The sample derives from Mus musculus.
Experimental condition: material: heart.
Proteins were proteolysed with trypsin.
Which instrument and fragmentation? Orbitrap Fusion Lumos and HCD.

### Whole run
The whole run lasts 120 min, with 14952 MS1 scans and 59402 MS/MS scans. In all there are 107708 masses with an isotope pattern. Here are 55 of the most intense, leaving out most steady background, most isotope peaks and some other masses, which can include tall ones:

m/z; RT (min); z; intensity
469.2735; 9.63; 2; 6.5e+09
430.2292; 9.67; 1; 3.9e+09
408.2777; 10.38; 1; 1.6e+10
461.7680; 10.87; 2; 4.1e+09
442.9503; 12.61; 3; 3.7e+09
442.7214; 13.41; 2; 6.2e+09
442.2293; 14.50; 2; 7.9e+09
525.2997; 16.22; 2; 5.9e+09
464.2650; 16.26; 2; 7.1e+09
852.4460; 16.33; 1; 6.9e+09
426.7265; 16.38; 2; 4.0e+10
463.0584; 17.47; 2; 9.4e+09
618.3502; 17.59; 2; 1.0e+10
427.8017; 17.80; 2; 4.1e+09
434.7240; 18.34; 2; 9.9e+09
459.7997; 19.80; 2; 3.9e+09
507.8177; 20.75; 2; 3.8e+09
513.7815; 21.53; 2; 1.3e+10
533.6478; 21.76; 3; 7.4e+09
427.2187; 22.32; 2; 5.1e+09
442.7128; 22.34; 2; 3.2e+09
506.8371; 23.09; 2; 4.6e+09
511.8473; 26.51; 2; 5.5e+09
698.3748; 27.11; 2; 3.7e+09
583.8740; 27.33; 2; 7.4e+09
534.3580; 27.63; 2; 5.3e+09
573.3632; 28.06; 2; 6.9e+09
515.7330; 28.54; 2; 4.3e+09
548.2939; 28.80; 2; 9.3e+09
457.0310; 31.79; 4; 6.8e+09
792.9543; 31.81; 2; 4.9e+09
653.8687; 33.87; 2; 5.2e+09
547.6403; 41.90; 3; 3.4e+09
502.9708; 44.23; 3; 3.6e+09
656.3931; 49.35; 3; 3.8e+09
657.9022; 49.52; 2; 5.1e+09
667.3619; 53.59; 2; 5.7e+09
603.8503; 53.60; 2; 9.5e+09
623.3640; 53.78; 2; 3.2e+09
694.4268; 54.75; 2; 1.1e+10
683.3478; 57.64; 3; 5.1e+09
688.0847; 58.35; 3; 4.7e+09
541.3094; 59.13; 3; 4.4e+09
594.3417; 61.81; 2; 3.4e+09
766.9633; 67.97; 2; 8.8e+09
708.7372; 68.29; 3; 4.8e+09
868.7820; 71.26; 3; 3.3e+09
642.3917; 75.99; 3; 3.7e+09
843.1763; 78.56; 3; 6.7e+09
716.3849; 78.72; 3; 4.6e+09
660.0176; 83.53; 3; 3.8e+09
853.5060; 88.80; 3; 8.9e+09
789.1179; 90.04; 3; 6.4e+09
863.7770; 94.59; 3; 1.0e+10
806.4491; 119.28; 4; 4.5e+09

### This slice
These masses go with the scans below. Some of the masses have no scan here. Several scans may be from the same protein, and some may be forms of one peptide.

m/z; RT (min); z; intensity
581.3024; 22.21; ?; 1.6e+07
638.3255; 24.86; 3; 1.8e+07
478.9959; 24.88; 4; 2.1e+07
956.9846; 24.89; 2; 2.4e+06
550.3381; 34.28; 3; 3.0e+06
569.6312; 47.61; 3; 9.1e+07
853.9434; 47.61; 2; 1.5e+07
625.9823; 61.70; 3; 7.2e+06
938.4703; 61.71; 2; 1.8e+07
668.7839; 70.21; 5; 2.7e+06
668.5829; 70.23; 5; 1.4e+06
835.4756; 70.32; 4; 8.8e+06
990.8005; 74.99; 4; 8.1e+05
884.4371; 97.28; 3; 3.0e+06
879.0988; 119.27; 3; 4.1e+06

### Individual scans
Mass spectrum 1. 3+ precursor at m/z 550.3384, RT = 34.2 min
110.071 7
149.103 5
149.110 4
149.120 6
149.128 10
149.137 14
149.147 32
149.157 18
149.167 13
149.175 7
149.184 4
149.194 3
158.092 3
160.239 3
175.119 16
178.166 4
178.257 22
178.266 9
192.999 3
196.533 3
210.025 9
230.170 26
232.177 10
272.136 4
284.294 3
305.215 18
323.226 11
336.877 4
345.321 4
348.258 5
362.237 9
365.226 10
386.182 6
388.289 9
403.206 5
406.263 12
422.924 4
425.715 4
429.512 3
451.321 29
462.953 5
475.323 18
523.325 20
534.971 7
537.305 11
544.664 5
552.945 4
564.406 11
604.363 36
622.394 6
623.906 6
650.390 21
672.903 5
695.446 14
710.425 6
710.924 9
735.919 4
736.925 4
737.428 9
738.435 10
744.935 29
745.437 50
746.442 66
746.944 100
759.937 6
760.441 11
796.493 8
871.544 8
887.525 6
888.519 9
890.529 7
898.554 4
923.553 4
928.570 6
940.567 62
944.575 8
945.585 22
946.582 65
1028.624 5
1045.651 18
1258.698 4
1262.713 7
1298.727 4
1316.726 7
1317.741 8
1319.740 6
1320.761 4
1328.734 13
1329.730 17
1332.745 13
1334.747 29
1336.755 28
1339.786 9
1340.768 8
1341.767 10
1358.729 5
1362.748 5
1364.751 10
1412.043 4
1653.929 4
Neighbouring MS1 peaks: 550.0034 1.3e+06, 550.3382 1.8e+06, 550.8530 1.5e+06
Peak assignments:
175.12: y1
403.21: y3
1045.65: y6
523.33: y6²⁺
362.24: b1
475.32: b2
604.36: b3
623.91: b6²⁺
158.09: y1-NH3
272.14: y2-NH3
386.18: y3-NH3
1028.62: y6-NH3
796.49: b5-H2O
544.66: p-NH3³⁺
305.22: tag ion
Likeliest peptide: [TMTpro]-GLEPLK[TMTpro]NNR
Match probability: 55%

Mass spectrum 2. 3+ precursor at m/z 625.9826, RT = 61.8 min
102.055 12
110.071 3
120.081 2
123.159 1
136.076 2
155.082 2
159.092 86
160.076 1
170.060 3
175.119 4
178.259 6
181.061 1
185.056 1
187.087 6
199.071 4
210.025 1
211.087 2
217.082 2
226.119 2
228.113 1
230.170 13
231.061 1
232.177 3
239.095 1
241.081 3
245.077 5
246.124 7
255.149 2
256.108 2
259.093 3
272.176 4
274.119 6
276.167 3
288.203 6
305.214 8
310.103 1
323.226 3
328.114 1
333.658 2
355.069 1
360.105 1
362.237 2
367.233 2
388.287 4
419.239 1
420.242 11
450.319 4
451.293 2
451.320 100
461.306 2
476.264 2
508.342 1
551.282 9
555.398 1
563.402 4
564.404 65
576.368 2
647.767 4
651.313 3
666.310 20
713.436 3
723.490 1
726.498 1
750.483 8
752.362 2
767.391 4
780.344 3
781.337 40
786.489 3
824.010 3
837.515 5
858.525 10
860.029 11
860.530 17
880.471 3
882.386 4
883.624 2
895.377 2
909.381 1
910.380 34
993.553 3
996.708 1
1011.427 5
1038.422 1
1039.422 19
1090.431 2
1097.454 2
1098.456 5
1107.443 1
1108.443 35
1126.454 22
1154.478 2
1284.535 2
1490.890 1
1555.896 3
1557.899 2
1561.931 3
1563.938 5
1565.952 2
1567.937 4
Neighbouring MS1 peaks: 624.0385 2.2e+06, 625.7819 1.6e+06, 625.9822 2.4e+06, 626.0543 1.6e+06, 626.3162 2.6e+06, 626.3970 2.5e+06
Peak assignments:
451.32: y1
564.40: y2
750.48: y3
837.52: y4
420.24: b1
551.28: b2
666.31: b3
781.34: b4
910.38: b5
1039.42: b6
1126.45: b7
367.23: y3-NH3²⁺
1108.44: b7-H2O
882.39: a5
1011.43: a6
1098.46: a7
199.07: int ES-H2O
217.08: int ES
231.06: int DD
241.08: int EE-H2O
245.08: int DE
246.12: int SW-CO
256.11: int SW-H2O
259.09: int EE
274.12: int SW
360.11: int DDE
102.06: imm(E)
159.09: imm(W)
305.21: tag ion
Likeliest peptide: [TMTpro]-DMDDEESWIK[TMTpro]
Match probability: 99%

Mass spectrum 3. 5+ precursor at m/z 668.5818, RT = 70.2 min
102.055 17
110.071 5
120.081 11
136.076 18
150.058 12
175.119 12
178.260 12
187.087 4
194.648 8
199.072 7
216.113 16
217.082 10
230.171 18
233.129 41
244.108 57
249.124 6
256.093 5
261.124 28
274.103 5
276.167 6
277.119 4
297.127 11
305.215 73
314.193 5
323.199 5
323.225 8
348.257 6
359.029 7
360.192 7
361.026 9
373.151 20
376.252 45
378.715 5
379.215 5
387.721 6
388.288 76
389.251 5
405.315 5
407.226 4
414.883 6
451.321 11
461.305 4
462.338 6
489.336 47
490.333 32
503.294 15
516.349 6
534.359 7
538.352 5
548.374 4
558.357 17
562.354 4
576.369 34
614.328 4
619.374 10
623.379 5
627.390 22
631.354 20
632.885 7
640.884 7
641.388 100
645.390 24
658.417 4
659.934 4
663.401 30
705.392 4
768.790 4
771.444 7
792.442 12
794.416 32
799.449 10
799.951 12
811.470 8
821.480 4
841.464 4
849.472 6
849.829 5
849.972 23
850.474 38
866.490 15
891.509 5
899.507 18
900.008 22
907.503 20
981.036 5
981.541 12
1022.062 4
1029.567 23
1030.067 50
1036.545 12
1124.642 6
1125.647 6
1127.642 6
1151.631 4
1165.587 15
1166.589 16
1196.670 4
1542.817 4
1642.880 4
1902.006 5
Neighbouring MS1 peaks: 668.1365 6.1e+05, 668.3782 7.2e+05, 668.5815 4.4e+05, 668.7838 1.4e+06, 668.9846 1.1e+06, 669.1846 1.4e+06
Peak assignments:
175.12: y1
276.17: y2
389.25: y3
503.29: y4
631.35: y5
794.42: y6
907.50: y7
1036.55: y8
1165.59: y9
799.45: y10²⁺
849.97: y11²⁺
899.51: y12²⁺
981.04: y13²⁺
1029.57: y14²⁺
376.25: b1
489.34: b2
576.37: b3
663.40: b4
792.44: b5
849.47: b6
641.39: b7²⁺
771.44: b9²⁺
811.47: b14³⁺
614.33: y5-NH3
841.46: y11-NH3²⁺
558.36: b3-H2O
645.39: b4-H2O
348.26: a1
548.37: a3
199.07: int SE-H2O
217.08: int SE
233.13: int PY-CO
256.09: int SEG-H2O
261.12: int PY
274.10: int SEG
360.19: int PYV
462.34: int GK[TMTpro]-CO
490.33: int GK[TMTpro]
516.35: int TK[TMTpro]-H2O
534.36: int TK[TMTpro]
562.35: int K[TMTpro]E
619.37: int EGK[TMTpro]
102.06: imm(E)
136.08: imm(Y)
305.22: tag ion
799.95: y10²⁺ M+1
850.47: y11²⁺ M+1
900.01: y12²⁺ M+1
1030.07: y14²⁺ M+1
1166.59: y9 M+1
Likeliest peptide: [TMTpro]-ALSSEGK[TMTpro]PYVTK[TMTpro]EELYQNLTR
Match probability: 99%

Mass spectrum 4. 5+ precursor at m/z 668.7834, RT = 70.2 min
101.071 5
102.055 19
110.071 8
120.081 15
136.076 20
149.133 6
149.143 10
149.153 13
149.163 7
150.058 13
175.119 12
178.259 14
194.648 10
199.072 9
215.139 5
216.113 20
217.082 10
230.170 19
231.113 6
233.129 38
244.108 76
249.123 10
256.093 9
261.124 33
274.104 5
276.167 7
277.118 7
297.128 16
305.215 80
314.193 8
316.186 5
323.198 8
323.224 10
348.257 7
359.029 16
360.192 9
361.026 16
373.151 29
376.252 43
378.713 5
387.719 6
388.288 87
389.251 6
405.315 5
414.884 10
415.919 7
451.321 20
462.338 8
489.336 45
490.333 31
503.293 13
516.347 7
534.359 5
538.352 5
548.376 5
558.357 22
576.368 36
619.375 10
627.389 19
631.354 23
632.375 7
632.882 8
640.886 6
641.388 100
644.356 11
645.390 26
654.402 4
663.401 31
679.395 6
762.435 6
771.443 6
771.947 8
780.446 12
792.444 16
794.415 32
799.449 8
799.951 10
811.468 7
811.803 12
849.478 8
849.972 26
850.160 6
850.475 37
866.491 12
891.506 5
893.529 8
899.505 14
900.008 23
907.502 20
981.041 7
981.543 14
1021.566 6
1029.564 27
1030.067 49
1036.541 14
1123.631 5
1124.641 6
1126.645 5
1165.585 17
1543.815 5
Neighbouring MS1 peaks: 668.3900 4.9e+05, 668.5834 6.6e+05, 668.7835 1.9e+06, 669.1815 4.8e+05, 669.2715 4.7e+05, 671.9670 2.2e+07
Peak assignments:
175.12: y1
276.17: y2
389.25: y3
503.29: y4
631.35: y5
794.42: y6
907.50: y7
1036.54: y8
1165.59: y9
799.45: y10²⁺
849.97: y11²⁺
899.51: y12²⁺
981.04: y13²⁺
1029.56: y14²⁺
376.25: b1
489.34: b2
576.37: b3
663.40: b4
792.44: b5
641.39: b7²⁺
771.44: b9²⁺
811.47: b14³⁺
558.36: b3-H2O
645.39: b4-H2O
632.38: b7-H2O²⁺
762.44: b9-H2O²⁺
348.26: a1
548.38: a3
256.09: int SEG-H2O
274.10: int SEG
360.19: int PYV
619.38: int EGK[TMTpro]
101.07: imm(Q)
102.06: imm(E)
136.08: imm(Y)
305.22: tag ion
632.88: b7-H2O²⁺ M+1
771.95: b9²⁺ M+1
799.95: y10²⁺ M+1
811.80: b14³⁺ M+1
850.48: y11²⁺ M+1
900.01: y12²⁺ M+1
981.54: y13²⁺ M+1
1030.07: y14²⁺ M+1
Likeliest peptide: [TMTpro]-ALSSEGK[TMTpro]PYVTK[TMTpro]EELYQNLTR at M+1
Match probability: 99%

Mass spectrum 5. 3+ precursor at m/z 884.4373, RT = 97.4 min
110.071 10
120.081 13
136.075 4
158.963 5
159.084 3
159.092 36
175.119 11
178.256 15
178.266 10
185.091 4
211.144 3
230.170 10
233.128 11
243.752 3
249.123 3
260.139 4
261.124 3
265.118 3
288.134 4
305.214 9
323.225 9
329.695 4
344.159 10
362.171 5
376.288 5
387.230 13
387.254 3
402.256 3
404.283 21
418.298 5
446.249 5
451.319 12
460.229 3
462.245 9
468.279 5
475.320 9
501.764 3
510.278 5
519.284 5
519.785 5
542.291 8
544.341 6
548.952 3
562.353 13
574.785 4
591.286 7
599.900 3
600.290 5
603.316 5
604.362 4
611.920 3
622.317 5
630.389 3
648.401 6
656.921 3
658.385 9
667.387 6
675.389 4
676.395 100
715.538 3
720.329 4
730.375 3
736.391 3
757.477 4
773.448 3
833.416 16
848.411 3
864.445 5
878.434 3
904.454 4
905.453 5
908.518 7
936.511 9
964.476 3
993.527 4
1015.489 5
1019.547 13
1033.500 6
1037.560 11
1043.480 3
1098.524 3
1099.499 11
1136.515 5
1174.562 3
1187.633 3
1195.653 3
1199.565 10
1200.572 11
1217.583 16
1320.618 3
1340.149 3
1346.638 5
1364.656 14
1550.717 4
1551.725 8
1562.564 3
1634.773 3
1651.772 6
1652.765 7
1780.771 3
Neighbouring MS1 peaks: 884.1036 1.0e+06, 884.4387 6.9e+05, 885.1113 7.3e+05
Peak assignments:
175.12: y1
462.25: y3
591.29: y4
720.33: y5
833.42: y6
904.45: y7
1033.50: y8
404.28: b1
475.32: b2
562.35: b3
676.40: b4
773.45: b5
936.51: b6
1037.56: b7
1015.49: y8-H2O
1217.58: y10-CH4SO
1364.66: y11-CH4SO
1651.77: y13-CH4SO
544.34: b3-H2O
658.39: b4-H2O
1019.55: b7-H2O
376.29: a1
648.40: a4
908.52: a6
878.43: p-H2O³⁺
233.13: int PY-CO
249.12: int FT
260.14: int TW-CO
261.12: int PY
265.12: int YT
288.13: int TW
344.16: int PYT-H2O
362.17: int PYT
120.08: imm(F)
136.08: imm(Y)
159.09: imm(W)
305.21: tag ion
1652.77: y13-CH4SO M+1
Likeliest peptide: [TMTpro]-VASNPYTWFTM[Oxidation]EALEETWR
Match probability: 90%

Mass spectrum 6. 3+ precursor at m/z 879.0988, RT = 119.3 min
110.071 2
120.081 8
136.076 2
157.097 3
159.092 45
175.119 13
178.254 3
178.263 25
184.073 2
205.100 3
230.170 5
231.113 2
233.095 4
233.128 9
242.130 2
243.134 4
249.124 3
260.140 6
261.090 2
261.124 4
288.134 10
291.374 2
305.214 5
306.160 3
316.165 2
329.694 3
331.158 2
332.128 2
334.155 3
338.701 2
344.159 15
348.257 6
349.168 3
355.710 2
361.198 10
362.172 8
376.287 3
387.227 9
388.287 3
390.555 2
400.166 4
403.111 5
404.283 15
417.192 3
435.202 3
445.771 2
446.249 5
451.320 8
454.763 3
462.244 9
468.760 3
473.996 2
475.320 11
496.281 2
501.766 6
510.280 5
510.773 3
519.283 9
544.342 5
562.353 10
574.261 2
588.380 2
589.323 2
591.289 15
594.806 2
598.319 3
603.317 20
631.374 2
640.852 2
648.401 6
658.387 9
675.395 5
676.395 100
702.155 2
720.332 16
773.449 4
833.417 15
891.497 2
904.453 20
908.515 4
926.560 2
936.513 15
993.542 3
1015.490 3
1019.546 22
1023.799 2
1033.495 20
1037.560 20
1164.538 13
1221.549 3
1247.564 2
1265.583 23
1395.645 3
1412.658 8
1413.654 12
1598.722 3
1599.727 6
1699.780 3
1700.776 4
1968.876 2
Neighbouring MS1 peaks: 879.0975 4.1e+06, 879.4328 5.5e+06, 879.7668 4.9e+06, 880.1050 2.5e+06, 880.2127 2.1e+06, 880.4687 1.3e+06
Relative to scan 5, the neutral mass is about 16.02 Da lighter. Shared peaks include scan 5's b7, y1, y3, y4, y5, y6, y7 and y8.
Peak assignments:
175.12: y1
361.20: y2
462.24: y3
591.29: y4
720.33: y5
833.42: y6
904.45: y7
1033.50: y8
1164.54: y9
1265.58: y10
1412.66: y11
1598.72: y12
1699.78: y13
404.28: b1
475.32: b2
562.35: b3
676.40: b4
773.45: b5
936.51: b6
1037.56: b7
574.26: y4-NH3
1015.49: y8-H2O
1247.56: y10-H2O
544.34: b3-H2O
658.39: b4-H2O
1019.55: b7-H2O
376.29: a1
648.40: a4
908.52: a6
205.10: int TM-CO
231.11: int FT-H2O
233.10: int TM
233.13: int PY-CO
243.13: int LE
249.12: int FT
260.14: int TW-CO
261.09: int ME
261.12: int PY
288.13: int TW
306.16: int WF-CO
332.13: int MEA
334.16: int WF
344.16: int PYT-H2O
362.17: int PYT
417.19: int TWF-H2O
435.20: int TWF
120.08: imm(F)
136.08: imm(Y)
159.09: imm(W)
305.21: tag ion
1413.65: y11 M+1
1599.73: y12 M+1
1700.78: y13 M+1
Likeliest peptide: [TMTpro]-VASNPYTWFTMEALEETWR
Match probability: 99%

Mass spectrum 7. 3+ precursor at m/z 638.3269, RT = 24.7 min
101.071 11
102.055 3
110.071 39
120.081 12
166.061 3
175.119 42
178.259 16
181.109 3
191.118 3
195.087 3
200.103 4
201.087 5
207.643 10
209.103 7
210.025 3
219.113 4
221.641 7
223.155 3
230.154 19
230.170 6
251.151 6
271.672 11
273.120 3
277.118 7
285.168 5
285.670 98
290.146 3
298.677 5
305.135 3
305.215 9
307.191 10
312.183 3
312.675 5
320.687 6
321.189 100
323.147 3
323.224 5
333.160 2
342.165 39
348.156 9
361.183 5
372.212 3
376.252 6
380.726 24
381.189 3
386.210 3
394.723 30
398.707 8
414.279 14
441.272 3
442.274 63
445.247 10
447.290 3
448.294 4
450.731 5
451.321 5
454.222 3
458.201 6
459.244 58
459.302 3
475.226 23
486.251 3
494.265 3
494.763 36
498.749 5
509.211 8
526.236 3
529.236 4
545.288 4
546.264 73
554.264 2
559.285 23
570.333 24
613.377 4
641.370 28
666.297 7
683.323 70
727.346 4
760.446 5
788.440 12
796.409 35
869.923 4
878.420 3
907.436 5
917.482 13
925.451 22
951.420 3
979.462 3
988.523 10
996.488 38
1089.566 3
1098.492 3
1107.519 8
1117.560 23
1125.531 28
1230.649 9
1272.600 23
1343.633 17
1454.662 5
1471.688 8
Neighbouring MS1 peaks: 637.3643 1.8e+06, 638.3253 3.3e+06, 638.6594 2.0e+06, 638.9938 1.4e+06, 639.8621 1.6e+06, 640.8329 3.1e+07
Peak assignments:
175.12: y1
290.15: y2
361.18: y3
475.23: y4
546.26: y5
683.32: y6
342.17: y6²⁺
796.41: y7
398.71: y7²⁺
925.45: y8
996.49: y9
498.75: y9²⁺
1125.53: y10
1272.60: y11
1343.63: y12
1471.69: y13
442.27: b1
221.64: b1²⁺
570.33: b2
285.67: b2²⁺
641.37: b3
321.19: b3²⁺
788.44: b4
394.72: b4²⁺
917.48: b5
459.24: b5²⁺
988.52: b6
494.76: b6²⁺
1117.56: b7
559.29: b7²⁺
1230.65: b8
869.92: b13²⁺
273.12: y2-NH3
458.20: y4-NH3
529.24: y5-NH3
666.30: y6-NH3
333.16: y6-H2O²⁺
907.44: y8-H2O
454.22: y8-H2O²⁺
979.46: y9-NH3
1107.52: y10-H2O
554.26: y10-H2O²⁺
1454.66: y13-NH3
727.35: y13-H2O²⁺
312.18: b3-H2O²⁺
312.68: b3-NH3²⁺
386.21: b4-NH3²⁺
450.73: b5-NH3²⁺
486.25: b6-NH3²⁺
414.28: a1
613.38: a3
760.45: a4
1089.57: a7
181.11: int HA-CO
191.12: int AF-CO
200.10: int QA
201.09: int EA
209.10: int HA
219.11: int AF
223.16: int LH-CO
251.15: int LH
277.12: int FE
323.15: int HAN
348.16: int AFE
101.07: imm(Q)
102.06: imm(E)
110.07: imm(H)
120.08: imm(F)
305.22: tag ion
Likeliest peptide: [TMTpro]-HQAFEAELHANADR
Match probability: 99%

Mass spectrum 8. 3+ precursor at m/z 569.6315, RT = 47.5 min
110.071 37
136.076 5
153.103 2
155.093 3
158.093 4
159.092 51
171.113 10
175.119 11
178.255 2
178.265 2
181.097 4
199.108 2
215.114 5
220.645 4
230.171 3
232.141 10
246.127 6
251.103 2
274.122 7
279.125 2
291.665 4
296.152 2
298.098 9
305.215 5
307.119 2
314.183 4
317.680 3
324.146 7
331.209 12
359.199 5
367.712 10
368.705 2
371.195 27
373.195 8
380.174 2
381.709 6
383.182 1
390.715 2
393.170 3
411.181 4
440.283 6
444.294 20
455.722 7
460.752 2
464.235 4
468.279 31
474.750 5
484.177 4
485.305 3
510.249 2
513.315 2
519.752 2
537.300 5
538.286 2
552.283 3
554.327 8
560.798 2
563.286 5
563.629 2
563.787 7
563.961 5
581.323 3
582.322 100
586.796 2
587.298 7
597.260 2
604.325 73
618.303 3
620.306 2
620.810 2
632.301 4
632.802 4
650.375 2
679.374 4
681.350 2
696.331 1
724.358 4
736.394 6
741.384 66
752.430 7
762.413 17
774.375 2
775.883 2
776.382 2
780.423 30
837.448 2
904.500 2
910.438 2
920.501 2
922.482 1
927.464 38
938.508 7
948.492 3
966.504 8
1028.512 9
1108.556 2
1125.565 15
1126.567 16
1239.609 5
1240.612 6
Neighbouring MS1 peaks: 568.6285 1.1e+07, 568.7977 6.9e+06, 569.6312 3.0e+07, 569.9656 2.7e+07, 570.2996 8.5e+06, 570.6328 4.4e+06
Peak assignments:
175.12: y1
232.14: y2
331.21: y3
444.29: y4
604.33: y5
741.38: y6
371.20: y6²⁺
927.46: y7
464.24: y7²⁺
1028.51: y8
1125.57: y9
563.29: y9²⁺
1239.61: y10
620.31: y10²⁺
468.28: b1
582.32: b2
679.37: b3
780.42: b4
966.50: b5
552.28: b6²⁺
632.30: b7²⁺
158.09: y1-NH3
215.11: y2-NH3
314.18: y3-NH3
587.30: y5-NH3
724.36: y6-NH3
910.44: y7-NH3
455.72: y7-NH3²⁺
762.41: b4-H2O
948.49: b5-H2O
440.28: a1
554.33: a2
752.43: a4
938.51: a5
563.63: p-H2O³⁺
563.96: p-NH3³⁺
171.11: int PT-CO
181.10: int PT-H2O
199.11: int PT
246.13: int C[Carbamidomethyl]I-CO
274.12: int C[Carbamidomethyl]I
296.15: int WH-CO
298.10: int HC[Carbamidomethyl]
324.15: int WH
411.18: int HC[Carbamidomethyl]I
484.18: int WHC[Carbamidomethyl]
510.25: int HC[Carbamidomethyl]IV
597.26: int WHC[Carbamidomethyl]I
110.07: imm(H)
136.08: imm(Y)
159.09: imm(W)
305.22: tag ion
620.81: y10²⁺ M+1
632.80: b7²⁺ M+1
1126.57: y9 M+1
1240.61: y10 M+1
Likeliest peptide: [TMTpro]-YNPTWHC[Carbamidomethyl]IVGR
Match probability: 99%

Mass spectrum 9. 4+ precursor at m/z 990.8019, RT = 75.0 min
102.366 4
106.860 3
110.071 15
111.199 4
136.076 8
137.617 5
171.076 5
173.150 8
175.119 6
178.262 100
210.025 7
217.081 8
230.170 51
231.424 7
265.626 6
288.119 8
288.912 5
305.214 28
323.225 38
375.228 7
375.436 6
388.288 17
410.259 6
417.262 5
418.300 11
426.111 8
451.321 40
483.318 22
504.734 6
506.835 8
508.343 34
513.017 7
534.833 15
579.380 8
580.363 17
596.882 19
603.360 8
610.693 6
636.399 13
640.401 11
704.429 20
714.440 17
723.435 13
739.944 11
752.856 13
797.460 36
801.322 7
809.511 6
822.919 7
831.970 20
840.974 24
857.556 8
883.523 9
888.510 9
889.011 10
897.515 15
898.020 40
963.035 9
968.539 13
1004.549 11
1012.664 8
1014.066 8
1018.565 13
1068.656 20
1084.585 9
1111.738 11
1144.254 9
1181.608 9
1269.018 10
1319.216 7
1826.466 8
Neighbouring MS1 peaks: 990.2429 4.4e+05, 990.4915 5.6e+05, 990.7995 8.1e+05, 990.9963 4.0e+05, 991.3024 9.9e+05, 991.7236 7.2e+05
Peak assignments:
451.32: y1
580.36: y2
1012.66: y3
506.84: y3²⁺
1111.74: y4
714.44: y7²⁺
1018.57: y13²⁺
418.30: b1
483.32: b3²⁺
596.88: b5²⁺
640.40: b6²⁺
704.43: b7²⁺
739.94: b8²⁺
797.46: b9²⁺
840.97: b10²⁺
897.52: b11²⁺
963.04: b12²⁺
831.97: b10-H2O²⁺
888.51: b11-H2O²⁺
889.01: b11-NH3²⁺
1004.55: b13-H2O²⁺
305.21: tag ion
Likeliest peptide: [TMTpro]-LK[TMTpro]DLNSQADSLMTSSAFDTSQVK[TMTpro]EK[TMTpro]
Match probability: 99%

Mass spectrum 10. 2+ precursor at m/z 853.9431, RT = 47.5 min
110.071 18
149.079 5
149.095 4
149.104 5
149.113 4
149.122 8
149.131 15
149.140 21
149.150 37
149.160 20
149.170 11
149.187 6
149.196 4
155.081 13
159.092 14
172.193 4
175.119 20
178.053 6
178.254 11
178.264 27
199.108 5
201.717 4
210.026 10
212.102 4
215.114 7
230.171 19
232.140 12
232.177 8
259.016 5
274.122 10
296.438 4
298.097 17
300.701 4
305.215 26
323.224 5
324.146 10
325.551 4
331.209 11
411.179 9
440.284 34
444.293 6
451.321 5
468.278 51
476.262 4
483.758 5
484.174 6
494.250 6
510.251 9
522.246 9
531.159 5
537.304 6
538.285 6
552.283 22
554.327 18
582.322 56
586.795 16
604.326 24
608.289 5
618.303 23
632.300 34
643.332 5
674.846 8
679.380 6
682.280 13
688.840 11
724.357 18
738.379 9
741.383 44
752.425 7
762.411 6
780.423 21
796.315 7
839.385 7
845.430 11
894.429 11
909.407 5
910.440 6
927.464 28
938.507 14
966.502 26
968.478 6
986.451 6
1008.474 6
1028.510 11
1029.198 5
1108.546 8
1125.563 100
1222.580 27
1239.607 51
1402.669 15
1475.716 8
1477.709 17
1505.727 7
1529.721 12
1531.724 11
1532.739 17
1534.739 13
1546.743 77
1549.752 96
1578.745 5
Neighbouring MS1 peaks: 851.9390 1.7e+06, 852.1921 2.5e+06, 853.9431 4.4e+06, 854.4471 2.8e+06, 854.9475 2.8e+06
Same neutral mass as scan 8, in a different charge state and at about the same time. The peaks in common include scan 8's y3, y4, y5, y6, y7, y8, y9 and y10.
Peak assignments:
175.12: y1
232.14: y2
331.21: y3
444.29: y4
604.33: y5
741.38: y6
927.46: y7
1028.51: y8
1125.56: y9
1239.61: y10
468.28: b1
582.32: b2
679.38: b3
780.42: b4
966.50: b5
552.28: b6²⁺
632.30: b7²⁺
688.84: b8²⁺
738.38: b9²⁺
215.11: y2-NH3
724.36: y6-NH3
910.44: y7-NH3
1108.55: y9-NH3
1222.58: y10-NH3
762.41: b4-H2O
440.28: a1
554.33: a2
752.43: a4
938.51: a5
845.43: p-NH3²⁺
199.11: int PT
212.10: int NP
274.12: int C[Carbamidomethyl]I
298.10: int HC[Carbamidomethyl]
324.15: int WH
411.18: int HC[Carbamidomethyl]I
484.17: int WHC[Carbamidomethyl]
510.25: int HC[Carbamidomethyl]IV
522.25: int PTWH
682.28: int PTWHC[Carbamidomethyl]
110.07: imm(H)
159.09: imm(W)
305.22: tag ion
Likeliest peptide: [TMTpro]-YNPTWHC[Carbamidomethyl]IVGR
Match probability: 99%

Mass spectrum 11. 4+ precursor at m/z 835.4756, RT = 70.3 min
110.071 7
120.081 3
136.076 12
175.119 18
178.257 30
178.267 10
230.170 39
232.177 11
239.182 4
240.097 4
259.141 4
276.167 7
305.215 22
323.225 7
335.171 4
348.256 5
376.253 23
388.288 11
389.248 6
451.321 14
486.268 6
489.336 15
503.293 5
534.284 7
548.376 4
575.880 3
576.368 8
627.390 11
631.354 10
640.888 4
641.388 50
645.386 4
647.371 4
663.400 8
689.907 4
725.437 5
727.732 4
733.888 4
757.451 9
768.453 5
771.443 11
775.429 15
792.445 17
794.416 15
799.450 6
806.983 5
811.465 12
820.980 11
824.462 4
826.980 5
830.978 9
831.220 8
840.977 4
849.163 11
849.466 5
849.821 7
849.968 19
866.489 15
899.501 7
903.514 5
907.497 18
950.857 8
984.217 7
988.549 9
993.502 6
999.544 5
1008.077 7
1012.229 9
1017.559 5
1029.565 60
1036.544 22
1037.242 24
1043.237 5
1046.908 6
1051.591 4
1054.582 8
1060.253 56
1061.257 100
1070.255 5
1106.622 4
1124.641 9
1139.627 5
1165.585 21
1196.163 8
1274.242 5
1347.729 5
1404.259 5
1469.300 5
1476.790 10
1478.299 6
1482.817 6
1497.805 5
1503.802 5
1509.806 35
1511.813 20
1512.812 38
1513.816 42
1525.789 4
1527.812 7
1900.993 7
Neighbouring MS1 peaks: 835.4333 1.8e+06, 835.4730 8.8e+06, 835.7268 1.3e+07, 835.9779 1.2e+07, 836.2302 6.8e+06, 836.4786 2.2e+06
The same neutral mass as scan 3, at another charge and at about the same time. The peaks in common include that scan's y6, y7, y8, y9, y10²⁺, y11²⁺, y12²⁺ and y14²⁺.
Peak assignments:
175.12: y1
276.17: y2
389.25: y3
503.29: y4
631.35: y5
794.42: y6
907.50: y7
1036.54: y8
1165.59: y9
799.45: y10²⁺
849.97: y11²⁺
899.50: y12²⁺
1029.57: y14²⁺
849.82: y16³⁺
950.86: y19³⁺
988.55: y20³⁺
376.25: b1
489.34: b2
576.37: b3
663.40: b4
792.45: b5
849.47: b6
641.39: b7²⁺
689.91: b8²⁺
771.44: b9²⁺
820.98: b10²⁺
725.44: b12³⁺
768.45: b13³⁺
811.47: b14³⁺
849.16: b15³⁺
903.51: b16³⁺
984.22: b18³⁺
259.14: y2-NH3
486.27: y4-NH3
645.39: b4-H2O
348.26: a1
548.38: a3
830.98: p-H2O⁴⁺
831.22: p-NH3⁴⁺
136.08: imm(Y)
305.22: tag ion
Likeliest peptide: [TMTpro]-ALSSEGK[TMTpro]PYVTK[TMTpro]EELYQNLTR
Match probability: 99%

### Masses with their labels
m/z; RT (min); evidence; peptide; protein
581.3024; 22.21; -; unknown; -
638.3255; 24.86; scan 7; [TMTpro]-HQAFEAELHANADR; Sptan1
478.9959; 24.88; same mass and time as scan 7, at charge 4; [TMTpro]-HQAFEAELHANADR; Sptan1
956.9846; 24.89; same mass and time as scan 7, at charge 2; [TMTpro]-HQAFEAELHANADR; Sptan1
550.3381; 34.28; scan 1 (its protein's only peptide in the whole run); [TMTpro]-GLEPLK[TMTpro]NNR (uncertain); Gclc, if the peptide is right (rests on one peptide)
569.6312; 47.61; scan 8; [TMTpro]-YNPTWHC[Carbamidomethyl]IVGR; Dynll1 (or a close relative)
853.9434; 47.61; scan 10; [TMTpro]-YNPTWHC[Carbamidomethyl]IVGR; Dynll1 (or a close relative)
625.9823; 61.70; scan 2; [TMTpro]-DMDDEESWIK[TMTpro]; Sptan1
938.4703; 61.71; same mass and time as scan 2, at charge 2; [TMTpro]-DMDDEESWIK[TMTpro]; Sptan1
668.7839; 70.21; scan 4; [TMTpro]-ALSSEGK[TMTpro]PYVTK[TMTpro]EELYQNLTR at M+1; Sptan1
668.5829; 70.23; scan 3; [TMTpro]-ALSSEGK[TMTpro]PYVTK[TMTpro]EELYQNLTR; Sptan1
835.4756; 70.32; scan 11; [TMTpro]-ALSSEGK[TMTpro]PYVTK[TMTpro]EELYQNLTR; Sptan1
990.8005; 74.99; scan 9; [TMTpro]-LK[TMTpro]DLNSQADSLMTSSAFDTSQVK[TMTpro]EK[TMTpro]; Sptan1
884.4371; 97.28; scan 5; [TMTpro]-VASNPYTWFTM[Oxidation]EALEETWR; Sptan1
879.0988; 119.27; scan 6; [TMTpro]-VASNPYTWFTMEALEETWR; Sptan1

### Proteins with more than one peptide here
- Scans 2, 3, 4, 5, 6, 7, 9 and 11: 5 peptides of Spectrin alpha chain, non-erythrocytic 1 (Sptan1, P16546). These scans cover residues 1592-1605, 1714-1738, 1772-1781, 2162-2180 and 2415-2435 of its 2472 residues.